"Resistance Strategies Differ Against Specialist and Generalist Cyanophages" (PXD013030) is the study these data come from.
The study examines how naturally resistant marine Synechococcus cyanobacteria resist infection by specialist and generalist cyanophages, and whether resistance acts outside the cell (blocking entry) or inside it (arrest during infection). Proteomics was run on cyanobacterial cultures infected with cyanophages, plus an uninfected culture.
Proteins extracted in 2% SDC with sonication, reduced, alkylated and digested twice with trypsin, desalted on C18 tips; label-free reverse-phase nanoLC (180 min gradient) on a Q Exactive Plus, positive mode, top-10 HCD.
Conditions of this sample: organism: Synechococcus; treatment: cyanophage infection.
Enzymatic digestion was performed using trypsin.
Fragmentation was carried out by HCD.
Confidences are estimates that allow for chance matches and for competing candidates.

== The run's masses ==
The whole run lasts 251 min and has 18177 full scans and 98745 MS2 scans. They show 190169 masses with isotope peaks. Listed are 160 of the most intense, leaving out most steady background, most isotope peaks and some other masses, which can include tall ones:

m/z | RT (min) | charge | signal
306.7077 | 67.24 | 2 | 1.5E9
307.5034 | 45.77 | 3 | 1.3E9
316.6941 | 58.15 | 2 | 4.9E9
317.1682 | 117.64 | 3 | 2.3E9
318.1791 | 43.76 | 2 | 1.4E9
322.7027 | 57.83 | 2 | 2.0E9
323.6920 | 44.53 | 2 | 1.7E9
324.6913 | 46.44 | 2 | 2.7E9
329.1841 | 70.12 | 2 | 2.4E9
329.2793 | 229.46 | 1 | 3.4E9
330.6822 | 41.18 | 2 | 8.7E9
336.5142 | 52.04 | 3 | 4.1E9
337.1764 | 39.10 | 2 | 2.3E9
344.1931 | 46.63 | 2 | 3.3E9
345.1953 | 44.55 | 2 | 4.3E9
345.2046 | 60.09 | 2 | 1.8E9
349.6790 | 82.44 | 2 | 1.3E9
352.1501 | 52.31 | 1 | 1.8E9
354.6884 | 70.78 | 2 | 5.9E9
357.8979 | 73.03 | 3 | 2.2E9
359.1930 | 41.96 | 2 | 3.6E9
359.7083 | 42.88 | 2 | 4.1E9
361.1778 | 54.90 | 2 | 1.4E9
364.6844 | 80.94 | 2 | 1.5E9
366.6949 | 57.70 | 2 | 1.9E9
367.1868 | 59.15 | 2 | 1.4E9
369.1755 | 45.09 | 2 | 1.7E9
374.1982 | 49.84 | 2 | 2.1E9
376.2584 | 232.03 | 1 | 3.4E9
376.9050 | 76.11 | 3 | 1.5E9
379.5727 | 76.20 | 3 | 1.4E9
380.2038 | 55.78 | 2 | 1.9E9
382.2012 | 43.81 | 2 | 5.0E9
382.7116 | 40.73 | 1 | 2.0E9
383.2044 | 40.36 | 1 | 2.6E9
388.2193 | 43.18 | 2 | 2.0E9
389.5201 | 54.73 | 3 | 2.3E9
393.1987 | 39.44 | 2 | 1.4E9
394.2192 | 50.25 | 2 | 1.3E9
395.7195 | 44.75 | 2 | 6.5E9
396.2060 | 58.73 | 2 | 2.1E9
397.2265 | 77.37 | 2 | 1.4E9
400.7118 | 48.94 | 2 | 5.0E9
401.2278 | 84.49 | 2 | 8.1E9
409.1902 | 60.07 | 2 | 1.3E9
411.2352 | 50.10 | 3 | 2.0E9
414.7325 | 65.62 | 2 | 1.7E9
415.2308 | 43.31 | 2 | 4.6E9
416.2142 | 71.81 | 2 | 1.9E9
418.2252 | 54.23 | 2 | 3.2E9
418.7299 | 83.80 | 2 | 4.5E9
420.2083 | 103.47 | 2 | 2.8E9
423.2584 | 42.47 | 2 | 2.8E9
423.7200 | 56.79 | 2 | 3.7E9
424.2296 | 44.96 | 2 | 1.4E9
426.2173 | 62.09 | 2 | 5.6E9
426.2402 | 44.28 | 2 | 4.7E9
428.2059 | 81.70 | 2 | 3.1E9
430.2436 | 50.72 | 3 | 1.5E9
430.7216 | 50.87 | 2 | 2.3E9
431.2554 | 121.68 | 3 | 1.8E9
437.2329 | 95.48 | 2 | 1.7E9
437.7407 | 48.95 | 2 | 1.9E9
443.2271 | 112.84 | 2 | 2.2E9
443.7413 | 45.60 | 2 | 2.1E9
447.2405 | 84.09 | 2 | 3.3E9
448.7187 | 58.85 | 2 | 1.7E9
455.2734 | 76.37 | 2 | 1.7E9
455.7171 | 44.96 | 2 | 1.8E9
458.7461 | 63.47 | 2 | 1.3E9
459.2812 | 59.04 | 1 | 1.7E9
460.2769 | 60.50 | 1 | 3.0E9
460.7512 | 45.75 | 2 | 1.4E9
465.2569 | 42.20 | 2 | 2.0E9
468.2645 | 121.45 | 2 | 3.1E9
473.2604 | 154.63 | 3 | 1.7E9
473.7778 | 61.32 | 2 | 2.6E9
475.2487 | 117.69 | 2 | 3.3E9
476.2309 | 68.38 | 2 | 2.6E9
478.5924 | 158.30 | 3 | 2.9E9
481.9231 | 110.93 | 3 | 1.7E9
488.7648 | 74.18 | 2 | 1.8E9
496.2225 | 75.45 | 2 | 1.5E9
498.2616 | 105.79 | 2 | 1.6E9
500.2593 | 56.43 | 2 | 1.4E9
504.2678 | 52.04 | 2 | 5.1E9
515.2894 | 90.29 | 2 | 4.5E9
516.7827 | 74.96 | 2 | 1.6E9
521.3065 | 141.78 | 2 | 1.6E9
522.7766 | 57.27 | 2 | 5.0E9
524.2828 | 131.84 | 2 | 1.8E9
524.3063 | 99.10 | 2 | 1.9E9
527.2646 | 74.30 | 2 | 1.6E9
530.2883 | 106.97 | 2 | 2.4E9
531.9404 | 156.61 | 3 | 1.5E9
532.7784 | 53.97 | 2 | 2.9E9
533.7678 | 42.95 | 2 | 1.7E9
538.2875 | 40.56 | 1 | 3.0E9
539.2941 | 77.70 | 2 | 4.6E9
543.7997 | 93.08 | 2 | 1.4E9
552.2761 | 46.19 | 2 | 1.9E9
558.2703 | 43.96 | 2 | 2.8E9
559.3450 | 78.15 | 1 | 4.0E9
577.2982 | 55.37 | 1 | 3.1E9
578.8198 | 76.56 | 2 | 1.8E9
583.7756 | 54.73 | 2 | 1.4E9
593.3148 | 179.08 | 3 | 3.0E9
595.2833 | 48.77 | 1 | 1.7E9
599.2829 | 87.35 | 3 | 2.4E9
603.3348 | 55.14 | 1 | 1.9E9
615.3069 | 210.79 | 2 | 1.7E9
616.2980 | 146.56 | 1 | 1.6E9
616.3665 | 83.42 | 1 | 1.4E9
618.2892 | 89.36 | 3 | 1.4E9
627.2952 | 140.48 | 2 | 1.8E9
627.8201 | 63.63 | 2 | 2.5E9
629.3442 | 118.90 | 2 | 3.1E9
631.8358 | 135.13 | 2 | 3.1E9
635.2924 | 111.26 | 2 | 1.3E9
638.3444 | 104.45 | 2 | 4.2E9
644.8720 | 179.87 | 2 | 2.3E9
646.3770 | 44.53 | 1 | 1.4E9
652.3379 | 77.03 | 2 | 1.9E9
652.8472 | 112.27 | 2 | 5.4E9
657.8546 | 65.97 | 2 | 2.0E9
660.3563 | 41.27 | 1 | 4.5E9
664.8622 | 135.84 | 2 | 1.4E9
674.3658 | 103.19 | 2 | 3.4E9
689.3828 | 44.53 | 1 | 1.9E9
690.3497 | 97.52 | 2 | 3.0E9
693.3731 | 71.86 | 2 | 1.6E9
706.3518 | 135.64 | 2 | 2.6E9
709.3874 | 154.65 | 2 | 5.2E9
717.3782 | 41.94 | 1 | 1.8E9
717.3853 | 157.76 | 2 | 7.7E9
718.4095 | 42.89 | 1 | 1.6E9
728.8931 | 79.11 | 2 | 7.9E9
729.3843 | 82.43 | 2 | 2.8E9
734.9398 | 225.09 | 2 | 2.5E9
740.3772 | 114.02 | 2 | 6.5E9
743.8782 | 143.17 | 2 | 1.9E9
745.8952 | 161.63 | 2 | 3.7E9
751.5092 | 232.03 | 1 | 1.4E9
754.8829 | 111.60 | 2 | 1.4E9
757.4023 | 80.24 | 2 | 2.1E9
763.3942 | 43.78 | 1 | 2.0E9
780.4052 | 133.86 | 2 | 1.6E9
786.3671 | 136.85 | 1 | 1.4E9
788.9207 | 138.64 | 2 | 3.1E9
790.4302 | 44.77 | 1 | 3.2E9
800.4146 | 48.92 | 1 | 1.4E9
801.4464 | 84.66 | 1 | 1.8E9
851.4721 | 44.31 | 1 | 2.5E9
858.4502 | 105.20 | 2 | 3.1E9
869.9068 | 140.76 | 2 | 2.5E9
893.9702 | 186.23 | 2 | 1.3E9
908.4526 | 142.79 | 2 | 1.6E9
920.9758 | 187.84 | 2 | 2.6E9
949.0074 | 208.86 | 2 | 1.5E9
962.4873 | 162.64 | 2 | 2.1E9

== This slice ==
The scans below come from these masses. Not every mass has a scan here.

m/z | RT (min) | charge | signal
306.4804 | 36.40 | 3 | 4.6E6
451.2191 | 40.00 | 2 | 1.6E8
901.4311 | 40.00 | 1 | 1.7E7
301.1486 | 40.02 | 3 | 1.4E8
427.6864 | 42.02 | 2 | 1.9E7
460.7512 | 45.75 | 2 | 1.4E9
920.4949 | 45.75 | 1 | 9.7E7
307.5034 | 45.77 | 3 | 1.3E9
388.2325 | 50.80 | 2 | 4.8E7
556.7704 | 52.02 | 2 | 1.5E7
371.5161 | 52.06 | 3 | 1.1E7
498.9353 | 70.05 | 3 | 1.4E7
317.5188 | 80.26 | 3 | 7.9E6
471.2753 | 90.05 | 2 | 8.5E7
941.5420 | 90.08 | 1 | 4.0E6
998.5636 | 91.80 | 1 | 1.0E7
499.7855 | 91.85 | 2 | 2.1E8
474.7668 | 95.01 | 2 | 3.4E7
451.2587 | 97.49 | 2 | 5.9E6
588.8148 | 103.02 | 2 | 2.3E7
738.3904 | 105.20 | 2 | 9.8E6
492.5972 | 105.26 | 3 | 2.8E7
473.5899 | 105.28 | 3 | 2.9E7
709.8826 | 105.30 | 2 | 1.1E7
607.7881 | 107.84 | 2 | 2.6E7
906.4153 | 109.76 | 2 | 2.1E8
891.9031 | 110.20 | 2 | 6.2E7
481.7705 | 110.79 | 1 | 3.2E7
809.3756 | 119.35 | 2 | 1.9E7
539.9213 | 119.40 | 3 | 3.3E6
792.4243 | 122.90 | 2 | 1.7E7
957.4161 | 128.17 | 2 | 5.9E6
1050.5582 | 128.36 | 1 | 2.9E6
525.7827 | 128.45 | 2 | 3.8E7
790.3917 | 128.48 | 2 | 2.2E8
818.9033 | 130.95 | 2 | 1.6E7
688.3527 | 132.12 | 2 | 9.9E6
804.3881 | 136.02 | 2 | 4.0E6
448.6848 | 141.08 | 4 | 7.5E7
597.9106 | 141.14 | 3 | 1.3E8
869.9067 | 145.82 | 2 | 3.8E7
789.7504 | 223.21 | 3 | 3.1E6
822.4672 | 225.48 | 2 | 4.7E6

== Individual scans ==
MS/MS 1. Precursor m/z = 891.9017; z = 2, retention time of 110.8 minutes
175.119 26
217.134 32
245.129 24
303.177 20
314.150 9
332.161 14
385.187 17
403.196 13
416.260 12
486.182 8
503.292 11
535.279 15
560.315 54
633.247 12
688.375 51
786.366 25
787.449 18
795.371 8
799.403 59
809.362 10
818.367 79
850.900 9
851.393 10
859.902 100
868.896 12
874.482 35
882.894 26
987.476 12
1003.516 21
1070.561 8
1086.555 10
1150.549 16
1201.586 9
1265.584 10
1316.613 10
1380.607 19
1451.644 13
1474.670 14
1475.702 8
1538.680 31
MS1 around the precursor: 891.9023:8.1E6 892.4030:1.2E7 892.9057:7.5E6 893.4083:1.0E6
Best candidate: FPSAS(+27.99)DM(+15.99)ESVQGSIQR (0.90)
Marked peaks: precursor-CH4SO²⁺ = 859.902, y15²⁺ = 818.367, y5 = 560.315, y6 = 688.375, y8 = 874.482, a2 = 217.134, y14 = 1538.680, y1 = 175.119, precursor-H2O²⁺ = 882.894, y15-CH4SO²⁺ = 786.366, b2 = 245.129, y9 = 1003.516, y2 = 303.177, y12 = 1380.607, y7 = 787.449, b4-H2O = 385.187, y10 = 1150.549, b3 = 332.161, y14-CH4SO = 1474.670, b4 = 403.196, y13 = 1451.644, y3 = 416.260, b6 = 633.247, y4 = 503.292, y11 = 1265.584, y12-CH4SO = 1316.613, y15-H2O²⁺ = 809.362, y10-CH4SO = 1086.555, y11-CH4SO = 1201.586, b3-H2O = 314.150, PSAS(+27.99)D internal = 486.182

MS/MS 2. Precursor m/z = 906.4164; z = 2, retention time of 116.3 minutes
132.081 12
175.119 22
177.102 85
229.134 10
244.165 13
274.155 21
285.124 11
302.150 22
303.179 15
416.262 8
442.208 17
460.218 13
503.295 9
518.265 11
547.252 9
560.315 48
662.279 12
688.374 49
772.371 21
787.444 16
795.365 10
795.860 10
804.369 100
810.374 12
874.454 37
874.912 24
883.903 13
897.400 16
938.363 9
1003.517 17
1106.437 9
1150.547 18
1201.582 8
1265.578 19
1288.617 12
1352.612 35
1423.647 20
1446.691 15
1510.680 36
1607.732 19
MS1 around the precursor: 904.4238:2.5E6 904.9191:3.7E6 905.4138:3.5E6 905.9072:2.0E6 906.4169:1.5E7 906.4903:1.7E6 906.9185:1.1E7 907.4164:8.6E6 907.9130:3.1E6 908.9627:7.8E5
Relative to scan 1, the neutral mass is about 29.03 Da heavier. Shared peaks include that scan's y3, y4, y5, y6, y7, y9, y10 and y11. Shifted by that mass: scan 1's b6 to 662.279.
Best candidate: (+57.02)-FPSASDM(+15.99)ESVQGSIQR (0.70); or other (0.30)
Marked peaks: y15²⁺ = 804.369, a1 = 177.102, y6 = 688.374, y5 = 560.315, y14 = 1510.680, y12 = 1352.612, b2 = 302.150, y1 = 175.119, y15-CH4SO²⁺ = 772.371, a2 = 274.155, y13 = 1423.647, y15 = 1607.732, y11 = 1265.578, y10 = 1150.547, y9 = 1003.517, b4-H2O = 442.208, y7 = 787.444, y14-CH4SO = 1446.691, y2 = 303.179, b4 = 460.218, y12-CH4SO = 1288.617, b6 = 662.279, y15-NH3²⁺ = 795.860, y15-H2O²⁺ = 795.365, b10-H2O = 1106.437, b5 = 547.252, b8 = 938.363, y4 = 503.295, y11-CH4SO = 1201.582, y3 = 416.262

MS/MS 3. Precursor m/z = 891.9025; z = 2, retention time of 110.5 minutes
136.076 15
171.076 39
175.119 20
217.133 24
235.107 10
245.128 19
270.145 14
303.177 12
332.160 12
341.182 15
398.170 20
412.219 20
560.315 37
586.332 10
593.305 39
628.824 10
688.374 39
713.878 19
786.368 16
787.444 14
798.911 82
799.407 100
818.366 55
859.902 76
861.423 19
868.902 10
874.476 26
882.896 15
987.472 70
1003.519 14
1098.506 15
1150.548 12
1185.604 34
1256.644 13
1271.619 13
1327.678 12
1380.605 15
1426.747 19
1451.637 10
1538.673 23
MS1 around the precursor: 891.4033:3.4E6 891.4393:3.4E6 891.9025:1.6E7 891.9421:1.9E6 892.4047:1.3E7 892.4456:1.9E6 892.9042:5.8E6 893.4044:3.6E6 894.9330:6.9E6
The same precursor as scan 1 and at about the same time. Shared peaks include that scan's y7, y8, y9, y10, y12, y13, y14 and y15²⁺.
Best candidate: FPSAS(+27.99)DM(+15.99)ESVQGSIQR (0.90)
Marked peaks: precursor-CH4SO²⁺ = 859.902, y15²⁺ = 818.366, y6 = 688.374, y5 = 560.315, y8 = 874.476, a2 = 217.133, y14 = 1538.673, y1 = 175.119, b2 = 245.128, y15-CH4SO²⁺ = 786.368, precursor-H2O²⁺ = 882.896, y12 = 1380.605, y9 = 1003.519, y7 = 787.444, b3 = 332.160, y10 = 1150.548, y2 = 303.177, y13 = 1451.637

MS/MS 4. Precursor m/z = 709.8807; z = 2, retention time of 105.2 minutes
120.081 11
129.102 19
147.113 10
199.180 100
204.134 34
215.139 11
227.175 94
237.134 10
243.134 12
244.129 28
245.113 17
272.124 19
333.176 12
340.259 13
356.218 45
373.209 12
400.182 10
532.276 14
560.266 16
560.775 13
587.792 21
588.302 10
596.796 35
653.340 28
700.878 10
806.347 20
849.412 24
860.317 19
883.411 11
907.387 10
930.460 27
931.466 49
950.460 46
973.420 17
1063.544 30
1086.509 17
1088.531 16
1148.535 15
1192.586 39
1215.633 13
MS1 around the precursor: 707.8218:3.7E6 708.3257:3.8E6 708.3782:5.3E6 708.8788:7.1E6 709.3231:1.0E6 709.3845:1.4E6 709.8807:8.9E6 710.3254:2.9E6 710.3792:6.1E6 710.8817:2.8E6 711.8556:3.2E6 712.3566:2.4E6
Best candidate: LLELTC(+57.02)EKVEGK (0.99)
Marked peaks: a2 = 199.180, b2 = 227.175, y8 = 950.460, b3 = 356.218, y10 = 1192.586, y10²⁺ = 596.796, y2 = 204.134, y9 = 1063.544, y11²⁺ = 653.340, y7 = 849.412, y10-H2O²⁺ = 587.792, y1-H2O = 129.102, y9²⁺ = 532.276, b10 = 1215.633, y3 = 333.176, LE internal = 243.134, LT internal = 215.139, precursor-H2O²⁺ = 700.878, y1 = 147.113

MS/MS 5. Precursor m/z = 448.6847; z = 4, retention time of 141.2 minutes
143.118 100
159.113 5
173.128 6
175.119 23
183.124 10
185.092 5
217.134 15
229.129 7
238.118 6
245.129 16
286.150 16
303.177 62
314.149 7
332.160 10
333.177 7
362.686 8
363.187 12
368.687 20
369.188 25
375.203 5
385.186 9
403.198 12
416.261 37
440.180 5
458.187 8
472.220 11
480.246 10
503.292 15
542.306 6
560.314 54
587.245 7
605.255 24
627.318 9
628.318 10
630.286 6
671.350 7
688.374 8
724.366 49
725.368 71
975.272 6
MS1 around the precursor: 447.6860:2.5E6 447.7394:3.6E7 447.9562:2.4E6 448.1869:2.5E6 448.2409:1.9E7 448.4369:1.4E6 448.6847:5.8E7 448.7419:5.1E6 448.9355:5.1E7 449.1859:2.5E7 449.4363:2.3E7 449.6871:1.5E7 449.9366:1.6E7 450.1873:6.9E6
Compared with scan 3, the neutral mass is about 8.92 Da heavier. The peaks in common include that scan's b2, b3, y1, y2, y5 and y6.
Best candidate: FPSASDMESVQGSIQR with an iron(III) ion in place of three protons (+52.911 Da) (unlocalised) (0.90)
Marked peaks: y2 = 303.177, y5 = 560.314, y3 = 416.261, y1 = 175.119, y2-NH3 = 286.150, b2 = 245.129, y4 = 503.292, a2 = 217.134, b4 = 403.198, b5-H2O = 472.220, b3 = 332.160, b4-H2O = 385.186, y6 = 688.374, y6-NH3 = 671.350, b3-H2O = 314.149, y5-H2O = 542.306, PS internal = 185.092, a4 = 375.203

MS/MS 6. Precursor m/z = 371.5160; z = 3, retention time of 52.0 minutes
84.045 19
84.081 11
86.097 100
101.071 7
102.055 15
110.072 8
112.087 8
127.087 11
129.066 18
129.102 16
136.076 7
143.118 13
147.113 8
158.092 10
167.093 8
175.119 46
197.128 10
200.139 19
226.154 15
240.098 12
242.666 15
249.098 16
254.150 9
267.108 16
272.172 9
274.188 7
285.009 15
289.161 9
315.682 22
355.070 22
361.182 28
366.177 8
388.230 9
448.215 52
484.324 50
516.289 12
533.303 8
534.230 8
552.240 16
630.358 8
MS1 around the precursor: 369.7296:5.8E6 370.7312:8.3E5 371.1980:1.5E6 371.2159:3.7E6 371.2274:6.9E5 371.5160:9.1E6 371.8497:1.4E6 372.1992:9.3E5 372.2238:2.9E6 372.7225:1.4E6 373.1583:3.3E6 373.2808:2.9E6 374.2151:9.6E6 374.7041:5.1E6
Best candidate: EHVEGLSGER (0.99)
Marked peaks: Imm-L/I = 86.097, y4 = 448.215, y1 = 175.119, y3 = 361.182, Imm-E-H2O = 84.045, b2 = 267.108, b2-H2O = 249.098, b5 = 552.240, a1 = 102.055, y1-NH3 = 158.092, Imm-R-NH3 = 112.087, b5-H2O = 534.230, b3 = 366.177, Imm-H = 110.072

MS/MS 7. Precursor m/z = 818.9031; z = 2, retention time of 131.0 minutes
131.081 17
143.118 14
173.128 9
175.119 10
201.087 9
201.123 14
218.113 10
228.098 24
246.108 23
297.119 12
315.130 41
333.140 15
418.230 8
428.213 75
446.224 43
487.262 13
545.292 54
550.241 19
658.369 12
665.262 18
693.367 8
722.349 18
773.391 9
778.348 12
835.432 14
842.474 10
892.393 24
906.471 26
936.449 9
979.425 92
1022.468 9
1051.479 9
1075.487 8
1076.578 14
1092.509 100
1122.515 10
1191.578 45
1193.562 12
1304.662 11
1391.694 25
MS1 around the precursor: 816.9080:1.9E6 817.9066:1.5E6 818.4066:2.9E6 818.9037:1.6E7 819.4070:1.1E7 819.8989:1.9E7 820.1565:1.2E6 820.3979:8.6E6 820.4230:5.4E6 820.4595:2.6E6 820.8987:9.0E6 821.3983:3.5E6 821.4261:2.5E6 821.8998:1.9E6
Best candidate: (+57.02)-TSSLVISNLDNTC(+57.02)R (0.75); or other (0.25)
Marked peaks: y9 = 1092.509, y8 = 979.425, b4-H2O = 428.213, b5 = 545.292, y10 = 1191.578, b4 = 446.224, b3-H2O = 315.130, y12 = 1391.694, y7 = 892.393, b2-H2O = 228.098, b2 = 246.108, y4 = 550.241, y5 = 665.262, a1 = 131.081, b3 = 333.140, SL internal = 201.123, y6 = 778.348, y11 = 1304.662, a2 = 218.113, y1 = 175.119, SL-CO internal = 173.128, a4 = 418.230, y9-NH3 = 1075.487

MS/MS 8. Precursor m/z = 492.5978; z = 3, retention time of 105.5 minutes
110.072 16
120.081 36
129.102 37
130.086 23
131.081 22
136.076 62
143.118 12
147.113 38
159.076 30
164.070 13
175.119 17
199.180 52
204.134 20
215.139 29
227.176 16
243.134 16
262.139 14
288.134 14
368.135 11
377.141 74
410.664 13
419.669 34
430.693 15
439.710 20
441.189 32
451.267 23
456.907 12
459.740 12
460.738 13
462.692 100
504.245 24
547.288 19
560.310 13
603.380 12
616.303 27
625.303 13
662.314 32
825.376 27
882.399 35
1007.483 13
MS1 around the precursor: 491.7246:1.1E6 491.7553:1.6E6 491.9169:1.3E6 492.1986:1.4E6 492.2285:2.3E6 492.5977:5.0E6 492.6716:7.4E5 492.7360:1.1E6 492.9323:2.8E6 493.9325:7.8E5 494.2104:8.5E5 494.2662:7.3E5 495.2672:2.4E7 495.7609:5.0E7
Best candidate: LLELTC(+57.02)EK(+57.02)VEGK (0.15); or LLELTC(+57.02)E(+57.02)KVEGK (0.10); or LLELTC(+57.02)EKVE(+57.02)GK (0.10); or other (0.65)
Marked peaks (best match): a2 = 199.180, y1 = 147.113, y1-H2O = 129.102, y10-H2O²⁺ = 616.303, y8²⁺ = 504.245, y1-NH3 = 130.086, y2 = 204.134, b2 = 227.176, y8 = 1007.483, y10²⁺ = 625.303

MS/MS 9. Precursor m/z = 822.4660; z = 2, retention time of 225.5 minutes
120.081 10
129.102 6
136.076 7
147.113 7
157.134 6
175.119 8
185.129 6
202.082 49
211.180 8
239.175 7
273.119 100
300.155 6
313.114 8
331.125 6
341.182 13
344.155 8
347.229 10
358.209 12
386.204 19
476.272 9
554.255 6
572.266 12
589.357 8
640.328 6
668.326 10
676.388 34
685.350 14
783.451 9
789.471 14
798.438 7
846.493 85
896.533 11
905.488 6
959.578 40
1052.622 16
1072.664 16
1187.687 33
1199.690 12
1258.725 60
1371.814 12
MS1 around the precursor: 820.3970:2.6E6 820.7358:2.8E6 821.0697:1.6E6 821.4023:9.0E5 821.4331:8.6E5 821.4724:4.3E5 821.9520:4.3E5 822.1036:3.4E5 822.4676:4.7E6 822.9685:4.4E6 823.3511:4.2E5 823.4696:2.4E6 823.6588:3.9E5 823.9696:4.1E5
Best candidate: SNAIADLLGISLETVK (0.99)
Marked peaks: b3 = 273.119, y8 = 846.493, y12 = 1258.725, b2 = 202.082, y9 = 959.578, y6 = 676.388, y11 = 1187.687, b4 = 386.204, y10 = 1072.664, b7 = 685.350, y7 = 789.471, a4 = 358.209, b6 = 572.266, y13 = 1371.814, b7-NH3 = 668.326, y3 = 347.229, y4 = 476.272, y5 = 589.357, y1 = 147.113, b8 = 798.438, b6-H2O = 554.255, y1-H2O = 129.102, IAD internal = 300.155, AI internal = 185.129, AI-CO internal = 157.134

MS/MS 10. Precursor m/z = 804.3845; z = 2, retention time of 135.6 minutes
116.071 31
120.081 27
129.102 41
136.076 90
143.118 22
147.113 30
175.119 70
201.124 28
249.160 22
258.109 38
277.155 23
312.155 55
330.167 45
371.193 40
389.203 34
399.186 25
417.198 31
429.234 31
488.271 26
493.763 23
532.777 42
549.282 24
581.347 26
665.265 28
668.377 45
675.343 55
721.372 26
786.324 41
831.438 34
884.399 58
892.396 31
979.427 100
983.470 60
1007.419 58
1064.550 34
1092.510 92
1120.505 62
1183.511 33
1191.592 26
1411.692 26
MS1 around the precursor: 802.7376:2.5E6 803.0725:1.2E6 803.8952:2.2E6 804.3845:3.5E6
Best candidate: TSSLVIS(+27.99)NLDNTC(+57.02)R (0.40); or other (0.60)
Marked peaks: y1 = 175.119, y9 = 1120.505, y8 = 1007.419, b4-H2O = 371.193, b3-H2O = 258.109, b4 = 389.203, y7 = 892.396, y5 = 665.265, b5 = 488.271

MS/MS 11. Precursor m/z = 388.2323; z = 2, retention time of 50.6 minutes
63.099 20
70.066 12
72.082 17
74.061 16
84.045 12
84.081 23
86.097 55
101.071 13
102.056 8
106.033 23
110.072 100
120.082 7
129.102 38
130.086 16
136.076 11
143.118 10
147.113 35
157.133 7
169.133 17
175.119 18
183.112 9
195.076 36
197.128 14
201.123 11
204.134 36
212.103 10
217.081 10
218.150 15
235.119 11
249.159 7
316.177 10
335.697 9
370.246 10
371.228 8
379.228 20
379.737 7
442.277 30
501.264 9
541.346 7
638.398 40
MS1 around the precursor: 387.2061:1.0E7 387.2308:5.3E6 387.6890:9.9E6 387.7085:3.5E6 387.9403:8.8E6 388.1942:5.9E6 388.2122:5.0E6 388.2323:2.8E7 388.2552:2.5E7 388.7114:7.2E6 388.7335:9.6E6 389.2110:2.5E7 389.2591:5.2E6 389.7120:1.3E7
Best candidate: HPVPGIR (0.95)
Marked peaks: Imm-H = 110.072, Imm-L/I = 86.097, y6 = 638.398, y4 = 442.277, precursor-H2O²⁺ = 379.228, y1 = 175.119, PV-CO internal = 169.133, Imm-V = 72.082, PV internal = 197.128, Imm-P = 70.066, b2 = 235.119, b3-H2O = 316.177, y5 = 541.346

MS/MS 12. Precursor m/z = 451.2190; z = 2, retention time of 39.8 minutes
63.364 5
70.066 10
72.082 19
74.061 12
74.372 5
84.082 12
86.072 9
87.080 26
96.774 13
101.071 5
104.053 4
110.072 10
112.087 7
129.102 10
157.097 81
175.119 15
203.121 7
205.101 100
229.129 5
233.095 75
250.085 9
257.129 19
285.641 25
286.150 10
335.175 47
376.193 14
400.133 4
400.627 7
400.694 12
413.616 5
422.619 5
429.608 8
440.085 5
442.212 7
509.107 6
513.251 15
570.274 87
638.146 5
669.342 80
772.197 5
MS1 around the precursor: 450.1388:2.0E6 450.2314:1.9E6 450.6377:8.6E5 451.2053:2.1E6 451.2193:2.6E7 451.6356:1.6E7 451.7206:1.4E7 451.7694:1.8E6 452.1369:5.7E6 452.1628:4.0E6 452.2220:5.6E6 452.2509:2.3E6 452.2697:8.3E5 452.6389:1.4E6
Best candidate: TMVGHNSR (0.99)
Marked peaks: a2 = 205.101, y5 = 570.274, VG internal = 157.097, y6 = 669.342, b2 = 233.095, y6²⁺ = 335.175, y5²⁺ = 285.641, Imm-V = 72.082, y4²⁺ = 257.129, y4 = 513.251, y1 = 175.119, y3 = 376.193, a1 = 74.061, y7²⁺ = 400.694, Imm-H = 110.072, VG-CO internal = 129.102, precursor-H2O²⁺ = 442.212, Imm-R-NH3 = 112.087, Imm-M = 104.053

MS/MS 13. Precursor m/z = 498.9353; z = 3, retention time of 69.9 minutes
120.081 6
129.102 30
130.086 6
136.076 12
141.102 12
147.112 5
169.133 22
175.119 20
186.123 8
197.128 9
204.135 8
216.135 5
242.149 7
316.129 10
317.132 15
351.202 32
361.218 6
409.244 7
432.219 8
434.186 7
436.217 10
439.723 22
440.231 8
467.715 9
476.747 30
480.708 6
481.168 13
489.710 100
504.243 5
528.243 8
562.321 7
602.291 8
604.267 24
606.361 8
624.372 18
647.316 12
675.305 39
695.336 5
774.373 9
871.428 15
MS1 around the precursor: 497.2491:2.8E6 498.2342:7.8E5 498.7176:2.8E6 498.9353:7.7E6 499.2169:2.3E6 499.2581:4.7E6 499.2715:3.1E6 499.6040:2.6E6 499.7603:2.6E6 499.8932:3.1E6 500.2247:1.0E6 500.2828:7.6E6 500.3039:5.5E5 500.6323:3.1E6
Best candidate: SKPTPLPVAGDQER (0.99)
Marked peaks: y6 = 675.305, y5 = 604.267, y1 = 175.119, b6 = 624.372, y8 = 871.428, y8²⁺ = 436.217, y7 = 774.373, b6-H2O = 606.361, y3 = 432.219, PTPL internal = 409.244, b7²⁺ = 361.218, b2 = 216.135

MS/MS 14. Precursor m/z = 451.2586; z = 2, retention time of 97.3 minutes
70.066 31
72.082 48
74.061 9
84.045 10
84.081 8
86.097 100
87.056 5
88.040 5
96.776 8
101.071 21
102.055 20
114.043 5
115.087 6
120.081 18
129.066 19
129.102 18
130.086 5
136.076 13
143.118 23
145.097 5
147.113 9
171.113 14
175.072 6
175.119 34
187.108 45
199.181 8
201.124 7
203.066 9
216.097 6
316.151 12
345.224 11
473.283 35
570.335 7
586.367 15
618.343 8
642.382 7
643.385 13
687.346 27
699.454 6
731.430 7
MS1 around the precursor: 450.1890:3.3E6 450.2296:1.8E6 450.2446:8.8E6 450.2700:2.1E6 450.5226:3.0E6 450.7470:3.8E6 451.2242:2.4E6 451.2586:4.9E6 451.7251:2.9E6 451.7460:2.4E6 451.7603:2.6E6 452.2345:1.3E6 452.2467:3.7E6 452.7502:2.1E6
Best candidate: SDLIQAVR (0.99)
Marked peaks: Imm-L/I = 86.097, Imm-V = 72.082, y4 = 473.283, y1 = 175.119, AV-CO internal = 143.118, Imm-Q = 101.071, y5 = 586.367, AV internal = 171.113, b3 = 316.151, y3 = 345.224, Imm-Q-NH3 = 84.045, b2 = 203.066, y6 = 699.454, a2 = 175.072, Imm-D = 88.040

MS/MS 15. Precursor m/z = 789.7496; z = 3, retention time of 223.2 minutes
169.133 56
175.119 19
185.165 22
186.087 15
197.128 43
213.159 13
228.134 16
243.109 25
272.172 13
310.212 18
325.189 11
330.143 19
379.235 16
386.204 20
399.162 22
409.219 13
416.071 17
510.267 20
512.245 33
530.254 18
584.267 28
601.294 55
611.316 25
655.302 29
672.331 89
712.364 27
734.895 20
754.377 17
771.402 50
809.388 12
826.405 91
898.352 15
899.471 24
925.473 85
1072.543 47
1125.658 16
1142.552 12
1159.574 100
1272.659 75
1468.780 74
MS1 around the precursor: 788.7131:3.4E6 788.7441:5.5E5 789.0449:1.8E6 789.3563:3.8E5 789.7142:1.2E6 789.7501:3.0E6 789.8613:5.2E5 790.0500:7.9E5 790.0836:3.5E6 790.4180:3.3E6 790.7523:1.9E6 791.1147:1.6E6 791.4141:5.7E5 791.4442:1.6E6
Best candidate: (+57.02)-ANSSLAAVQPVLSFVNTTTSFR (0.55); or other (0.45)
Marked peaks: y10 = 1159.574, y7 = 826.405, b7 = 672.331, y8 = 925.473, y11 = 1272.659, y13 = 1468.780, PV-CO internal = 169.133, b6 = 601.294, b8 = 771.402, y9 = 1072.543, PV internal = 197.128, b5-H2O = 512.245, b7-NH3 = 655.302, b6-NH3 = 584.267, y6 = 712.364, b2 = 243.109, y5 = 611.316, b4-H2O = 399.162, VL-CO internal = 185.165, y4 = 510.267, y13²⁺ = 734.895, y1 = 175.119, b3 = 330.143, b5 = 530.254, PVL internal = 310.212, b8-NH3 = 754.377, VQ internal = 228.134, VL internal = 213.159, y3 = 409.219, y10-NH3 = 1142.552, VQP internal = 325.189

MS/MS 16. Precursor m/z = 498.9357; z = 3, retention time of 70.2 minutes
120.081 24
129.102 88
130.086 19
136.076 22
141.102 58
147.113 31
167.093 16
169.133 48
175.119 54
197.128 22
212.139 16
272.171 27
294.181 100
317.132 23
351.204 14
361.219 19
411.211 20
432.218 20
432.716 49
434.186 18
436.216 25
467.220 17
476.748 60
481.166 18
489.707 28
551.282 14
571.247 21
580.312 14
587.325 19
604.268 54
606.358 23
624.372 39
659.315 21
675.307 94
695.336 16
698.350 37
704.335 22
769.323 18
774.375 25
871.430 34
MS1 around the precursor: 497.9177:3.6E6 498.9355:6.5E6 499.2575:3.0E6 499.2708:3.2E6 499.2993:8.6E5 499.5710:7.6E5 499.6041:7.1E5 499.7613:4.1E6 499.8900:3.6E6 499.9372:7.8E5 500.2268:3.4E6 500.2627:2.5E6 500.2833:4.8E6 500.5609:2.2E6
Same precursor as scan 13 and at about the same time. Recurring here: scan 13's b7²⁺, y1, y3, y5, y6, y7, y8 and y8²⁺.
Best candidate: SKPTPLPVAGDQER (0.90)
Marked peaks: y6 = 675.307, y1 = 175.119, y5 = 604.268, b6 = 624.372, y8 = 871.430, y8²⁺ = 436.216, y7 = 774.375, b6-H2O = 606.358, y3 = 432.218, b7²⁺ = 361.219

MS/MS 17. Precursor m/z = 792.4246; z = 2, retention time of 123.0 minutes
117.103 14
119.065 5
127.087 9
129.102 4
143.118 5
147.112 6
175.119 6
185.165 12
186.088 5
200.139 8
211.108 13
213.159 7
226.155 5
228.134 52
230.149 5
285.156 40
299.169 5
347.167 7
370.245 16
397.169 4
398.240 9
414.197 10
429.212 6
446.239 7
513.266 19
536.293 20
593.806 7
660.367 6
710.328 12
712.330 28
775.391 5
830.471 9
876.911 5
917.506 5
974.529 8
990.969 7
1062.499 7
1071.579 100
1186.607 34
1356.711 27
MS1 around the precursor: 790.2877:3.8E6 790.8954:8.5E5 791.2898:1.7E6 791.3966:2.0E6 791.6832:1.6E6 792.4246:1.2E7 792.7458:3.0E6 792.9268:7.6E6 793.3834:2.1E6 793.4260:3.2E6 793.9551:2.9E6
Best candidate: VQGIDPGSGLNQASLK (0.99)
Marked peaks: y11 = 1071.579, b2 = 228.134, b3 = 285.156, y12 = 1186.607, y14 = 1356.711, y11²⁺ = 536.293, b5 = 513.266, a4 = 370.245, b2-NH3 = 211.108, QGID internal = 414.197, y8 = 830.471, b4 = 398.240, y10 = 974.529, a2 = 200.139, y12²⁺ = 593.806, y1 = 147.112, y6 = 660.367, y9 = 917.506, QG internal = 186.088, QGI internal = 299.169, y1-H2O = 129.102

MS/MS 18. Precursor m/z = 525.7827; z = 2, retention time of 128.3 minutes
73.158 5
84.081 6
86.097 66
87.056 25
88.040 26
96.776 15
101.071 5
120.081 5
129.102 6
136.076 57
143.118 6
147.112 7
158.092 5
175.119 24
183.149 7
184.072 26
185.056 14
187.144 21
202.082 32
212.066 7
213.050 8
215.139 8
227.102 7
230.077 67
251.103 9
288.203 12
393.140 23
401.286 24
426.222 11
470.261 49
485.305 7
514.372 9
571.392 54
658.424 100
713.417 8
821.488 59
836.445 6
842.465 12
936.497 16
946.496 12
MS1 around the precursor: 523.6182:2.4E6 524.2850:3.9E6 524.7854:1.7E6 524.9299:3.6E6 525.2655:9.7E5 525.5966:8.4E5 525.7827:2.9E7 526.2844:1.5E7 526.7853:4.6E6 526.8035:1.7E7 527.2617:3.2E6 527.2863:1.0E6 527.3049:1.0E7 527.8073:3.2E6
Best candidate: NDYSGILIR (0.99)
Marked peaks: y6 = 658.424, b2 = 230.077, Imm-L/I = 86.097, y7 = 821.488, Imm-Y = 136.076, y5 = 571.392, a2 = 202.082, Imm-D = 88.040, a1 = 87.056, y1 = 175.119, y3 = 401.286, b3 = 393.140, y2 = 288.203, y4 = 514.372, YS internal = 251.103, b2-NH3 = 213.050, b2-H2O = 212.066, y1-NH3 = 158.092

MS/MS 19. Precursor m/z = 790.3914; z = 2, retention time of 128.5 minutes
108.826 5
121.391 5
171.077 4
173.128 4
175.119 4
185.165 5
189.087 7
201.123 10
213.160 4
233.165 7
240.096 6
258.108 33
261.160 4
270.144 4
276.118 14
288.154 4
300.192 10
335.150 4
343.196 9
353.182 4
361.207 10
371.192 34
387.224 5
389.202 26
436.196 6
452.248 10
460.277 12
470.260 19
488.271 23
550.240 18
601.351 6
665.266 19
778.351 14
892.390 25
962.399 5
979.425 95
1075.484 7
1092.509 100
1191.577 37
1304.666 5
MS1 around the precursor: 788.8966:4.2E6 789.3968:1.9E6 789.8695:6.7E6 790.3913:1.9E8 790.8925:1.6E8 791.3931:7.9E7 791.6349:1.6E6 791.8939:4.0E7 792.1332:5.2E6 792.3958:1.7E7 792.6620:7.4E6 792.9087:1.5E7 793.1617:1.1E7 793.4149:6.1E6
Best candidate: TSSLVISNLDNTC(+57.02)R (0.99)
Marked peaks: y9 = 1092.509, y8 = 979.425, y10 = 1191.577, b4-H2O = 371.192, b3-H2O = 258.108, b4 = 389.202, y7 = 892.390, b5 = 488.271, y5 = 665.266, b5-H2O = 470.260, y4 = 550.240, b3 = 276.118, y6 = 778.351, a5 = 460.277, SL internal = 201.123, a4 = 361.207, SLV internal = 300.192, y9-NH3 = 1075.484, b2 = 189.087, y3 = 436.196, b6 = 601.351, y8-NH3 = 962.399, SSLV internal = 387.224, LV-CO internal = 185.165, y11 = 1304.666, SL-CO internal = 173.128, SSL-H2O internal = 270.144, SSL internal = 288.154, b2-H2O = 171.077, y2 = 335.150, y1 = 175.119, LV internal = 213.160

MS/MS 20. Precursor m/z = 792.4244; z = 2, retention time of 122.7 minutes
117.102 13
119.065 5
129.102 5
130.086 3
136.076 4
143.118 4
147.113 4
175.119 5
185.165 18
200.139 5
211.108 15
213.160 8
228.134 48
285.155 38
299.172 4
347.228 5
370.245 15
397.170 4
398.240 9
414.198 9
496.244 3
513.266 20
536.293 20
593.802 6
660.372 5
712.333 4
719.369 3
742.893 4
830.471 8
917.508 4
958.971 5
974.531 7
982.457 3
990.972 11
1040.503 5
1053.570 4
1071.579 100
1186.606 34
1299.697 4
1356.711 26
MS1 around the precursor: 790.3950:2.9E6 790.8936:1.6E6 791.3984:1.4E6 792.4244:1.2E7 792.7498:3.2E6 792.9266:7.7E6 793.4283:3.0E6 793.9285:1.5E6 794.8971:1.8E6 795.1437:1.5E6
Same precursor as scan 17 and at about the same time. Recurring here: that scan's y8, y9, y10, y11, y11²⁺, y12, y12²⁺ and y14.
Best candidate: VQGIDPGSGLNQASLK (0.99)
Marked peaks: y11 = 1071.579, b2 = 228.134, b3 = 285.155, y12 = 1186.606, y14 = 1356.711, y11²⁺ = 536.293, b5 = 513.266, a4 = 370.245, b2-NH3 = 211.108, b4 = 398.240, QGID internal = 414.198, y8 = 830.471, y10 = 974.531, y12²⁺ = 593.802, y3 = 347.228, a2 = 200.139, y6 = 660.372, y1-H2O = 129.102, QGI internal = 299.172, y9 = 917.508, y1 = 147.113, y15²⁺ = 742.893, y11-H2O = 1053.570, y13 = 1299.697, b5-NH3 = 496.244, y1-NH3 = 130.086

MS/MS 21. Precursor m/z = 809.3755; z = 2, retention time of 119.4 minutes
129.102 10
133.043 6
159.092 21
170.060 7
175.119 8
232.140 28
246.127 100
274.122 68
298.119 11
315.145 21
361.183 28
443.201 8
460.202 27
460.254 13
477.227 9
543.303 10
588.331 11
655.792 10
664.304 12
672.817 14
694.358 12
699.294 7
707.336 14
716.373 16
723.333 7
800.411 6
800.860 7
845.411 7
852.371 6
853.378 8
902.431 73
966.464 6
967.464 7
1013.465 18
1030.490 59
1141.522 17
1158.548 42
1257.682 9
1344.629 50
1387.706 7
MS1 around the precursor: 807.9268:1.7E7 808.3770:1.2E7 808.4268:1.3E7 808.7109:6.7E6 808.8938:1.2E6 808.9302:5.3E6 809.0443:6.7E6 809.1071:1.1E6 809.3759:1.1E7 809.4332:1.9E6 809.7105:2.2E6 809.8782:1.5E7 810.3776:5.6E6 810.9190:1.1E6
Best candidate: C(+57.02)IWQQGEQQVEGR (0.99)
Marked peaks: a2 = 246.127, y8 = 902.431, b2 = 274.122, y9 = 1030.490, y11 = 1344.629, y10 = 1158.548, y3 = 361.183, y2 = 232.140, b3 = 460.202, Imm-W = 159.092, WQ internal = 315.145, y9-NH3 = 1013.465, y10-NH3 = 1141.522, y6 = 716.373, y11²⁺ = 672.817, y4 = 460.254, y11-NH3²⁺ = 664.304, WQQ internal = 443.201, y1 = 175.119, y7 = 845.411, b5-NH3 = 699.294, precursor-NH3²⁺ = 800.860, a1 = 133.043

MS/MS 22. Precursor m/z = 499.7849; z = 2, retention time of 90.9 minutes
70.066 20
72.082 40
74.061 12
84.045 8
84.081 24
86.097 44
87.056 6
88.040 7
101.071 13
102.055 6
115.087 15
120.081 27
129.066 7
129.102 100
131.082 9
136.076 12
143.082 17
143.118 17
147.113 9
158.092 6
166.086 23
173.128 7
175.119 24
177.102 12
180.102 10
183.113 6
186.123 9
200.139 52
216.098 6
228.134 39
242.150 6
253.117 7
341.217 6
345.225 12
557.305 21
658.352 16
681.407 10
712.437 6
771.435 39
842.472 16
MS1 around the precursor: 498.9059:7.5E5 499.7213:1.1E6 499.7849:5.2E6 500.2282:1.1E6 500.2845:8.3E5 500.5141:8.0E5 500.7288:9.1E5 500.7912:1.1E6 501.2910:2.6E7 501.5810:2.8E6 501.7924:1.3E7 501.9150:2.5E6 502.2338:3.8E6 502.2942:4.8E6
Best candidate: (+57.02)-VALTPDAVR (0.85); or other (0.15)
Marked peaks: a1 = 129.102, a2 = 200.139, Imm-L/I = 86.097, Imm-V = 72.082, y7 = 771.435, b2 = 228.134, y1 = 175.119, y5 = 557.305, Imm-P = 70.066, y6 = 658.352, y8 = 842.472, y3 = 345.225, Imm-T = 74.061, Imm-D = 88.040, b3 = 341.217, y1-NH3 = 158.092

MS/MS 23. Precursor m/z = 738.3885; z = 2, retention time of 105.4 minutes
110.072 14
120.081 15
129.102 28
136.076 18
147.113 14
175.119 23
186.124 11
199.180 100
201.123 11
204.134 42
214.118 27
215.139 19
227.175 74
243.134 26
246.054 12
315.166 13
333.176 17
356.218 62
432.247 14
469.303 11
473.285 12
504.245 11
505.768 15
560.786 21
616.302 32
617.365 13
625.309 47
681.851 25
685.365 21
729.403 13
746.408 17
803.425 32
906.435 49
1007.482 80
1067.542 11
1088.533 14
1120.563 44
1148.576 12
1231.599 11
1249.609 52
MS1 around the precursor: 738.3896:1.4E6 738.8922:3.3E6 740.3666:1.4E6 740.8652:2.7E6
Best candidate: LLELTC(+57.02)EK(+57.02)VEGK (0.40); or other (0.60)
Marked peaks: a2 = 199.180, y8 = 1007.482, b2 = 227.175, b3 = 356.218, y10 = 1249.609, y7 = 906.435, y10²⁺ = 625.309, y9 = 1120.563, y2 = 204.134, y10-H2O²⁺ = 616.302, y1-H2O = 129.102, LE internal = 243.134, y11²⁺ = 681.851, y9²⁺ = 560.786, LT internal = 215.139, y3 = 333.176, y6 = 746.408, y4 = 432.247, y1 = 147.113, y3-H2O = 315.166, y5 = 617.365, y10-H2O = 1231.599, y2-H2O = 186.124, y8²⁺ = 504.245, b4 = 469.303

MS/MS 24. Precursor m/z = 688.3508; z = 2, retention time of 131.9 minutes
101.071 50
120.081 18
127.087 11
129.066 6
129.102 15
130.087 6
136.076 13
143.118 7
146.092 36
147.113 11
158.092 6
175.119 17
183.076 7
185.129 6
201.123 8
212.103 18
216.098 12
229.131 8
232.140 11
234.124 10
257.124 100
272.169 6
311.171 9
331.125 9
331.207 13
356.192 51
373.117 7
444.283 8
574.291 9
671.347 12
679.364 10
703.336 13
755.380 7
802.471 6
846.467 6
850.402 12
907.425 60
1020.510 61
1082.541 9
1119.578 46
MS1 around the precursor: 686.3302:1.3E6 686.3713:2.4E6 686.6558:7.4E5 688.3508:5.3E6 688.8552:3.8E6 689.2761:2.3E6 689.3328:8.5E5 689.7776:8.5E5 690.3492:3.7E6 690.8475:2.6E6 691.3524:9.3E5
Best candidate: (+57.02)-AQVLGFEQDVGR (0.85); or other (0.15)
Marked peaks: b2 = 257.124, y9 = 1020.510, y8 = 907.425, b3 = 356.192, a1 = 101.071, y10 = 1119.578, Imm-F = 120.081, y1 = 175.119, y3 = 331.207, y6 = 703.336, y7 = 850.402, y2 = 232.140, y5 = 574.291, a2 = 229.131, b1 = 129.066, y1-NH3 = 158.092

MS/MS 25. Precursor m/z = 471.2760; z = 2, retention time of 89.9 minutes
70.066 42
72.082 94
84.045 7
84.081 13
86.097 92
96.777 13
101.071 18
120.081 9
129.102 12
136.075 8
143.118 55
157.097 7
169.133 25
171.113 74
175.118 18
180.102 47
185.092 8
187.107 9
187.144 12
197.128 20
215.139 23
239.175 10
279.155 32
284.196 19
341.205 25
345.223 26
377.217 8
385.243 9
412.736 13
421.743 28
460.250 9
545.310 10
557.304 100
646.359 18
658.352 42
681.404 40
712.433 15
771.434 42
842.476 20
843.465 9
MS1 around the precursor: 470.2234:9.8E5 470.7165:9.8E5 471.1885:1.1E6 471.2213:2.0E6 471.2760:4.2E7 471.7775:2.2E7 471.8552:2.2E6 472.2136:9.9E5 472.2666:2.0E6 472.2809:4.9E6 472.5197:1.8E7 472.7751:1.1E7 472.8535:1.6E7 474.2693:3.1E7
Against scan 22, the neutral mass is about 57.02 Da lighter. The peaks in common include scan 22's y1, y3, y5, y6, y7 and y8. Shifted by that mass: scan 22's b2 to 171.113, b3 to 284.196.
Best candidate: VALTPDAVR (0.99)
Marked peaks: y5 = 557.304, Imm-V = 72.082, Imm-L/I = 86.097, b2 = 171.113, a2 = 143.118, Imm-P = 70.066, y7 = 771.434, y6 = 658.352, y5²⁺ = 279.155, y8²⁺ = 421.743, y3 = 345.223, LT internal = 215.139, LT-H2O internal = 197.128, y8 = 842.476, b3 = 284.196, y1 = 175.118, y8-H2O²⁺ = 412.736, LT-CO internal = 187.144, y4 = 460.250, b4 = 385.243, y7-H2O²⁺ = 377.217

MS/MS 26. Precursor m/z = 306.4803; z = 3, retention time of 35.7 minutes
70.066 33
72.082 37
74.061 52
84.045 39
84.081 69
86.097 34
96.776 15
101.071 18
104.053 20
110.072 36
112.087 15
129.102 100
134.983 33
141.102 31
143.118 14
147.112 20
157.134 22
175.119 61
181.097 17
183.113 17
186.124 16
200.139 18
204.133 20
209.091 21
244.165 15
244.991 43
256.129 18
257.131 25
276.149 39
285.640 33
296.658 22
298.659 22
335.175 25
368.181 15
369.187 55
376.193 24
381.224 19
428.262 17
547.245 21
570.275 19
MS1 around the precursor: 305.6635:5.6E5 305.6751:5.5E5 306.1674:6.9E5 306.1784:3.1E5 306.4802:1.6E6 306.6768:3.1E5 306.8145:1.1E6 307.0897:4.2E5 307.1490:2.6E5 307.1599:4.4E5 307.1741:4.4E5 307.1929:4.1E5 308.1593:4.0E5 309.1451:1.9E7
Against scan 12, this peptide measures about 16.00 Da heavier. Shared peaks include that scan's y1, y3, y4²⁺, y5, y5²⁺ and y6²⁺.
Best candidate: TM(+15.99)VGHNSR (0.99)
Marked peaks: y1 = 175.119, a1 = 74.061, Imm-V = 72.082, Imm-H = 110.072, y5²⁺ = 285.640, y4²⁺ = 257.131, y6²⁺ = 335.175, y3 = 376.193, Imm-M = 104.053, y5 = 570.275, Imm-R-NH3 = 112.087

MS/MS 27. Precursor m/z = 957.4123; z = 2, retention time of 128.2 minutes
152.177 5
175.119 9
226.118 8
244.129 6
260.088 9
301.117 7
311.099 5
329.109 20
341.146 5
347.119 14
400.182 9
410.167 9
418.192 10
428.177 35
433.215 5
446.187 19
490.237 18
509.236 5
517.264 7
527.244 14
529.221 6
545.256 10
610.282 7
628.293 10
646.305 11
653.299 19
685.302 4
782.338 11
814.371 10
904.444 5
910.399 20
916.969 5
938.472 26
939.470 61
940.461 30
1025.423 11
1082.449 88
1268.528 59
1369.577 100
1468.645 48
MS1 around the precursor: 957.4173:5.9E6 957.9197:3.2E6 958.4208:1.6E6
Best candidate: SDGSVVTWGDQEYGGNSR (0.90)
Marked peaks: y12 = 1369.577, y10 = 1082.449, y11 = 1268.528, y13 = 1468.645, b5-H2O = 428.177, y8 = 910.399, b4-H2O = 329.109, b5 = 446.187, y6 = 653.299, y5 = 490.237, b6-H2O = 527.244, b4 = 347.119, y9 = 1025.423, b7 = 646.305, y7 = 782.338, b6 = 545.256, b7-H2O = 628.293, a5 = 418.192, b8-H2O = 814.371, y1 = 175.119, b3 = 260.088, GSV-H2O internal = 226.118, a6 = 517.264, GSV internal = 244.129, y4 = 433.215

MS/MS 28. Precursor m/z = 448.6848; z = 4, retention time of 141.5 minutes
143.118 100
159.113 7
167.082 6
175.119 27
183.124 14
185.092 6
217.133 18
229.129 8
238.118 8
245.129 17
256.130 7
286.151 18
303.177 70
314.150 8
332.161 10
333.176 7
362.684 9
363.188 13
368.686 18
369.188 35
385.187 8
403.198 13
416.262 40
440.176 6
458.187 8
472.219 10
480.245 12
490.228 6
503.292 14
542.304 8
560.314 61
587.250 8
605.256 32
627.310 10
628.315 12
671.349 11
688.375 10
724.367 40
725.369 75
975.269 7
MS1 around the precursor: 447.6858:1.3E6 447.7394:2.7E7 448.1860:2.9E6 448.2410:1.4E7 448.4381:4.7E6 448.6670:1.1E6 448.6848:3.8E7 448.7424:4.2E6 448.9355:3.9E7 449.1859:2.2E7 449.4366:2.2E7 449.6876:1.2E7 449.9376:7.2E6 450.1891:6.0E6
The same precursor as scan 5 and at about the same time. A modification may sit on another residue here, which would move the fragments between the two sites. Recurring here: that scan's b3, b4, y1, y2, y3, y4, y5 and y6.
Best candidate: FPSASDMESVQGSIQR with an iron(III) ion in place of three protons (+52.911 Da) (unlocalised) (0.90)
Marked peaks: y2 = 303.177, y5 = 560.314, y3 = 416.262, b6 = 605.256, y1 = 175.119, y2-NH3 = 286.151, a2 = 217.133, b2 = 245.129, y4 = 503.292, b4 = 403.198, y6-NH3 = 671.349, b3 = 332.161, y6 = 688.375, b5-H2O = 472.219, y5-H2O = 542.304, PSA-H2O internal = 238.118, b4-H2O = 385.187, b6-H2O = 587.250, PSASD internal = 458.187, b3-H2O = 314.150, PSA internal = 256.130, PS internal = 185.092, b5 = 490.228, PS-H2O internal = 167.082

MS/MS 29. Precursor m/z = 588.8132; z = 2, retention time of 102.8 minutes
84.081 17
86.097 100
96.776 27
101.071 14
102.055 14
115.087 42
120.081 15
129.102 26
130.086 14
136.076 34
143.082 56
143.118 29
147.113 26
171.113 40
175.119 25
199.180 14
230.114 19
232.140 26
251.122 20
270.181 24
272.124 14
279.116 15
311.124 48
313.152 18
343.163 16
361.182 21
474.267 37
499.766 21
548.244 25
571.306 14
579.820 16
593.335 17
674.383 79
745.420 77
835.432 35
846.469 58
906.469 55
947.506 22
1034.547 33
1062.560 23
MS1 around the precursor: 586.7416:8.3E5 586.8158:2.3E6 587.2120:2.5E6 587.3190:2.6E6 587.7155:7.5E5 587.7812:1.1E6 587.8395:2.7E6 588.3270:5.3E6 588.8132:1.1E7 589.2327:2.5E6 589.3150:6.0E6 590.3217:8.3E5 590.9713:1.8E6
Best candidate: AASTTASLLEGR (0.99)
Marked peaks: Imm-L/I = 86.097, y6 = 674.383, y7 = 745.420, y8 = 846.469, b2 = 143.082, a2 = 115.087, y4 = 474.267, y10 = 1034.547, y2 = 232.140, y1 = 175.119, y3 = 361.182, b3 = 230.114, b4-H2O = 313.152, Imm-E = 102.055
Likely also present: LGVANQTTMLK, 2+, precursor 588.33. Ions: y1 = 147.113, b2 = 171.113, b3 = 270.181, y5 = 593.335, y7 = 835.432, y8 = 906.469, y10 = 1062.560

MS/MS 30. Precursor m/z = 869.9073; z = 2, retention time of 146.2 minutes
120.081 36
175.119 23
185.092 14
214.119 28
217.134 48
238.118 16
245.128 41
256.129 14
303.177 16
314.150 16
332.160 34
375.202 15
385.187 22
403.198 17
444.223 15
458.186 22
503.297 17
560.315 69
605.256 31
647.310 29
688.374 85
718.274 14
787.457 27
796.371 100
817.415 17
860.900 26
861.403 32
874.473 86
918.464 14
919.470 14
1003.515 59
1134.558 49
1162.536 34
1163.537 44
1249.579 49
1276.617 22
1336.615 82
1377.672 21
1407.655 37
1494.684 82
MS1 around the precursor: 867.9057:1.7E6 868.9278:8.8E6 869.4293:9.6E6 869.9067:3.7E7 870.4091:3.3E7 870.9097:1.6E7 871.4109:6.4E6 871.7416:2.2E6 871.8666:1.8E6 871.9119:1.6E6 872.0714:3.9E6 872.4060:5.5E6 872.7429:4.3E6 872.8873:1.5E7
Relative to scan 5, this peptide measures about 52.91 Da lighter. Shared peaks include that scan's b2, b3, b4, y1, y2, y4, y5 and y6.
Best candidate: FPSASDMESVQGSIQR (0.99)
Marked peaks: y15²⁺ = 796.371, y8 = 874.473, y6 = 688.374, y14 = 1494.684, y12 = 1336.615, y5 = 560.315, y9 = 1003.515, y11 = 1249.579, y10 = 1134.558, a2 = 217.134, b2 = 245.128, y13 = 1407.655, Imm-F = 120.081, b3 = 332.160, precursor-H2O²⁺+i = 861.403, b6 = 605.256, precursor-H2O²⁺ = 860.900, y1 = 175.119, PSASD internal = 458.186, b4-H2O = 385.187, b4 = 403.198, y4 = 503.297, PSA-H2O internal = 238.118, y2 = 303.177, b3-H2O = 314.150, a4 = 375.202, PSA internal = 256.129, PS internal = 185.092

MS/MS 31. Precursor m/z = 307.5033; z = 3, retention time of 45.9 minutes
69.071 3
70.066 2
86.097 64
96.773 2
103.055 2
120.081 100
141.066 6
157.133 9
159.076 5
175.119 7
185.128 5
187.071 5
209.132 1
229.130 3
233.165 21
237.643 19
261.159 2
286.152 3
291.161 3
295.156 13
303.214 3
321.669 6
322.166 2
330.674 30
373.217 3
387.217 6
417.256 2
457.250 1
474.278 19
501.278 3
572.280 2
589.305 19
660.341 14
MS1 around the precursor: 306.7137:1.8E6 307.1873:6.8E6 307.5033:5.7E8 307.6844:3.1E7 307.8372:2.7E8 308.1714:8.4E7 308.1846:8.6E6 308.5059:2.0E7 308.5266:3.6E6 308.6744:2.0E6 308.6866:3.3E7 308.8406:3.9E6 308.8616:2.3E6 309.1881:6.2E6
Best candidate: FIADGNKR (0.99)
Marked peaks: Imm-F = 120.081, Imm-L/I = 86.097, y6²⁺ = 330.674, a2 = 233.165, y4 = 474.278, y4²⁺ = 237.643, y5 = 589.305, y6 = 660.341, y5²⁺ = 295.156, IA-CO internal = 157.133, y1 = 175.119, y7²⁺ = 387.217, y6-H2O²⁺ = 321.669, AD internal = 187.071, IA internal = 185.128, AD-CO internal = 159.076, y2 = 303.214, y4-NH3²⁺ = 229.130, y5-H2O²⁺ = 286.152, b2 = 261.159, y3 = 417.256, y5-NH3 = 572.280, y3²⁺ = 209.132, y4-NH3 = 457.250

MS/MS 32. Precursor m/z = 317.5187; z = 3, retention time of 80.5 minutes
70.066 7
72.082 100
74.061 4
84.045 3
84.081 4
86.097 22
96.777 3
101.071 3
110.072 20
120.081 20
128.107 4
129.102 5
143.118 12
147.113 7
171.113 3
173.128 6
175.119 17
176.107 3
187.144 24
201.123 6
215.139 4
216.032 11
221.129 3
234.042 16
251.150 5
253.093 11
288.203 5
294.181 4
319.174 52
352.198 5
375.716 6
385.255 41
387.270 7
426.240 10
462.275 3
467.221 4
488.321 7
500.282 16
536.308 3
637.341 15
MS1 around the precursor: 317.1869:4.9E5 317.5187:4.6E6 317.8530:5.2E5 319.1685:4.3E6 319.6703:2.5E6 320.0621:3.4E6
Best candidate: VTLHDPIR (0.99)
Marked peaks: Imm-V = 72.082, y5²⁺ = 319.174, y3 = 385.255, TL-CO internal = 187.144, Imm-L/I = 86.097, Imm-H = 110.072, y1 = 175.119, y4 = 500.282, y5 = 637.341, HD internal = 253.093, y7²⁺ = 426.240, Imm-P = 70.066, y6²⁺ = 375.716, a2 = 173.128, b2 = 201.123, LH internal = 251.150, TLH internal = 352.198, y2 = 288.203, TLHD internal = 467.221, TL internal = 215.139, Imm-T = 74.061

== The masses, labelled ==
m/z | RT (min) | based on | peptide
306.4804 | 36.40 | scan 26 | TM(+15.99)VGHNSR
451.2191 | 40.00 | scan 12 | TMVGHNSR
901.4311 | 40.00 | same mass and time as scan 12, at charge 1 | TMVGHNSR
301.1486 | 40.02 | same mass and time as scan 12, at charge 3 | TMVGHNSR
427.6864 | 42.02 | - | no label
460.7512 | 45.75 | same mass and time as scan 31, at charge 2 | FIADGNKR
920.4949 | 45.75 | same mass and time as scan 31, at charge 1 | FIADGNKR
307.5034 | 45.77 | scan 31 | FIADGNKR
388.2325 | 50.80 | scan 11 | HPVPGIR
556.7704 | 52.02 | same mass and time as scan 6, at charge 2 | EHVEGLSGER
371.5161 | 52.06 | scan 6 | EHVEGLSGER
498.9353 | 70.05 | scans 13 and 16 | SKPTPLPVAGDQER
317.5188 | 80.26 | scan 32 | VTLHDPIR
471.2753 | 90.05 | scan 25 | VALTPDAVR
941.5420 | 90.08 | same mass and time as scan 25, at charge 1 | VALTPDAVR
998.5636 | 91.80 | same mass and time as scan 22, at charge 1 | (+57.02)-VALTPDAVR
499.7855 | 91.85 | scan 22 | (+57.02)-VALTPDAVR
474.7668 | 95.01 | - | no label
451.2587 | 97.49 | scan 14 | SDLIQAVR
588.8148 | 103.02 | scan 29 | AASTTASLLEGR
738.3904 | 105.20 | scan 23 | LLELTC(+57.02)EK(+57.02)VEGK (only a guess)
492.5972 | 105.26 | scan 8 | LLELTC(+57.02)EK(+57.02)VEGK (only a guess)
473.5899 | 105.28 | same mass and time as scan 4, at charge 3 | LLELTC(+57.02)EKVEGK
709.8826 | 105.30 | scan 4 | LLELTC(+57.02)EKVEGK
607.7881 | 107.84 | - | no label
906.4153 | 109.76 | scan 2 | (+57.02)-FPSASDM(+15.99)ESVQGSIQR (uncertain)
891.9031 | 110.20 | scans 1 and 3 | FPSAS(+27.99)DM(+15.99)ESVQGSIQR
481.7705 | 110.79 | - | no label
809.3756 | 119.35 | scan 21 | C(+57.02)IWQQGEQQVEGR
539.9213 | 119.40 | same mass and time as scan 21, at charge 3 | C(+57.02)IWQQGEQQVEGR
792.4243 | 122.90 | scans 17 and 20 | VQGIDPGSGLNQASLK
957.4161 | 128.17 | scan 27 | SDGSVVTWGDQEYGGNSR
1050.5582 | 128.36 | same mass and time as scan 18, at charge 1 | NDYSGILIR
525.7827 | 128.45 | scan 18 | NDYSGILIR
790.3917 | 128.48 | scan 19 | TSSLVISNLDNTC(+57.02)R
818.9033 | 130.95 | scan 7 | (+57.02)-TSSLVISNLDNTC(+57.02)R (uncertain)
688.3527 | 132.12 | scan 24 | (+57.02)-AQVLGFEQDVGR
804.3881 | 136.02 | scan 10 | TSSLVIS(+27.99)NLDNTC(+57.02)R (only a guess)
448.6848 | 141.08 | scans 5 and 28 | FPSASDMESVQGSIQR with an iron(III) ion in place of three protons (+52.911 Da) (unlocalised)
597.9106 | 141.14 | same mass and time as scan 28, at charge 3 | FPSASDMESVQGSIQR + an iron(III) ion in place of three protons (+52.911 Da) (site open)
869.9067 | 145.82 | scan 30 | FPSASDMESVQGSIQR
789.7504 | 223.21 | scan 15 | (+57.02)-ANSSLAAVQPVLSFVNTTTSFR (uncertain)
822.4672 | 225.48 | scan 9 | SNAIADLLGISLETVK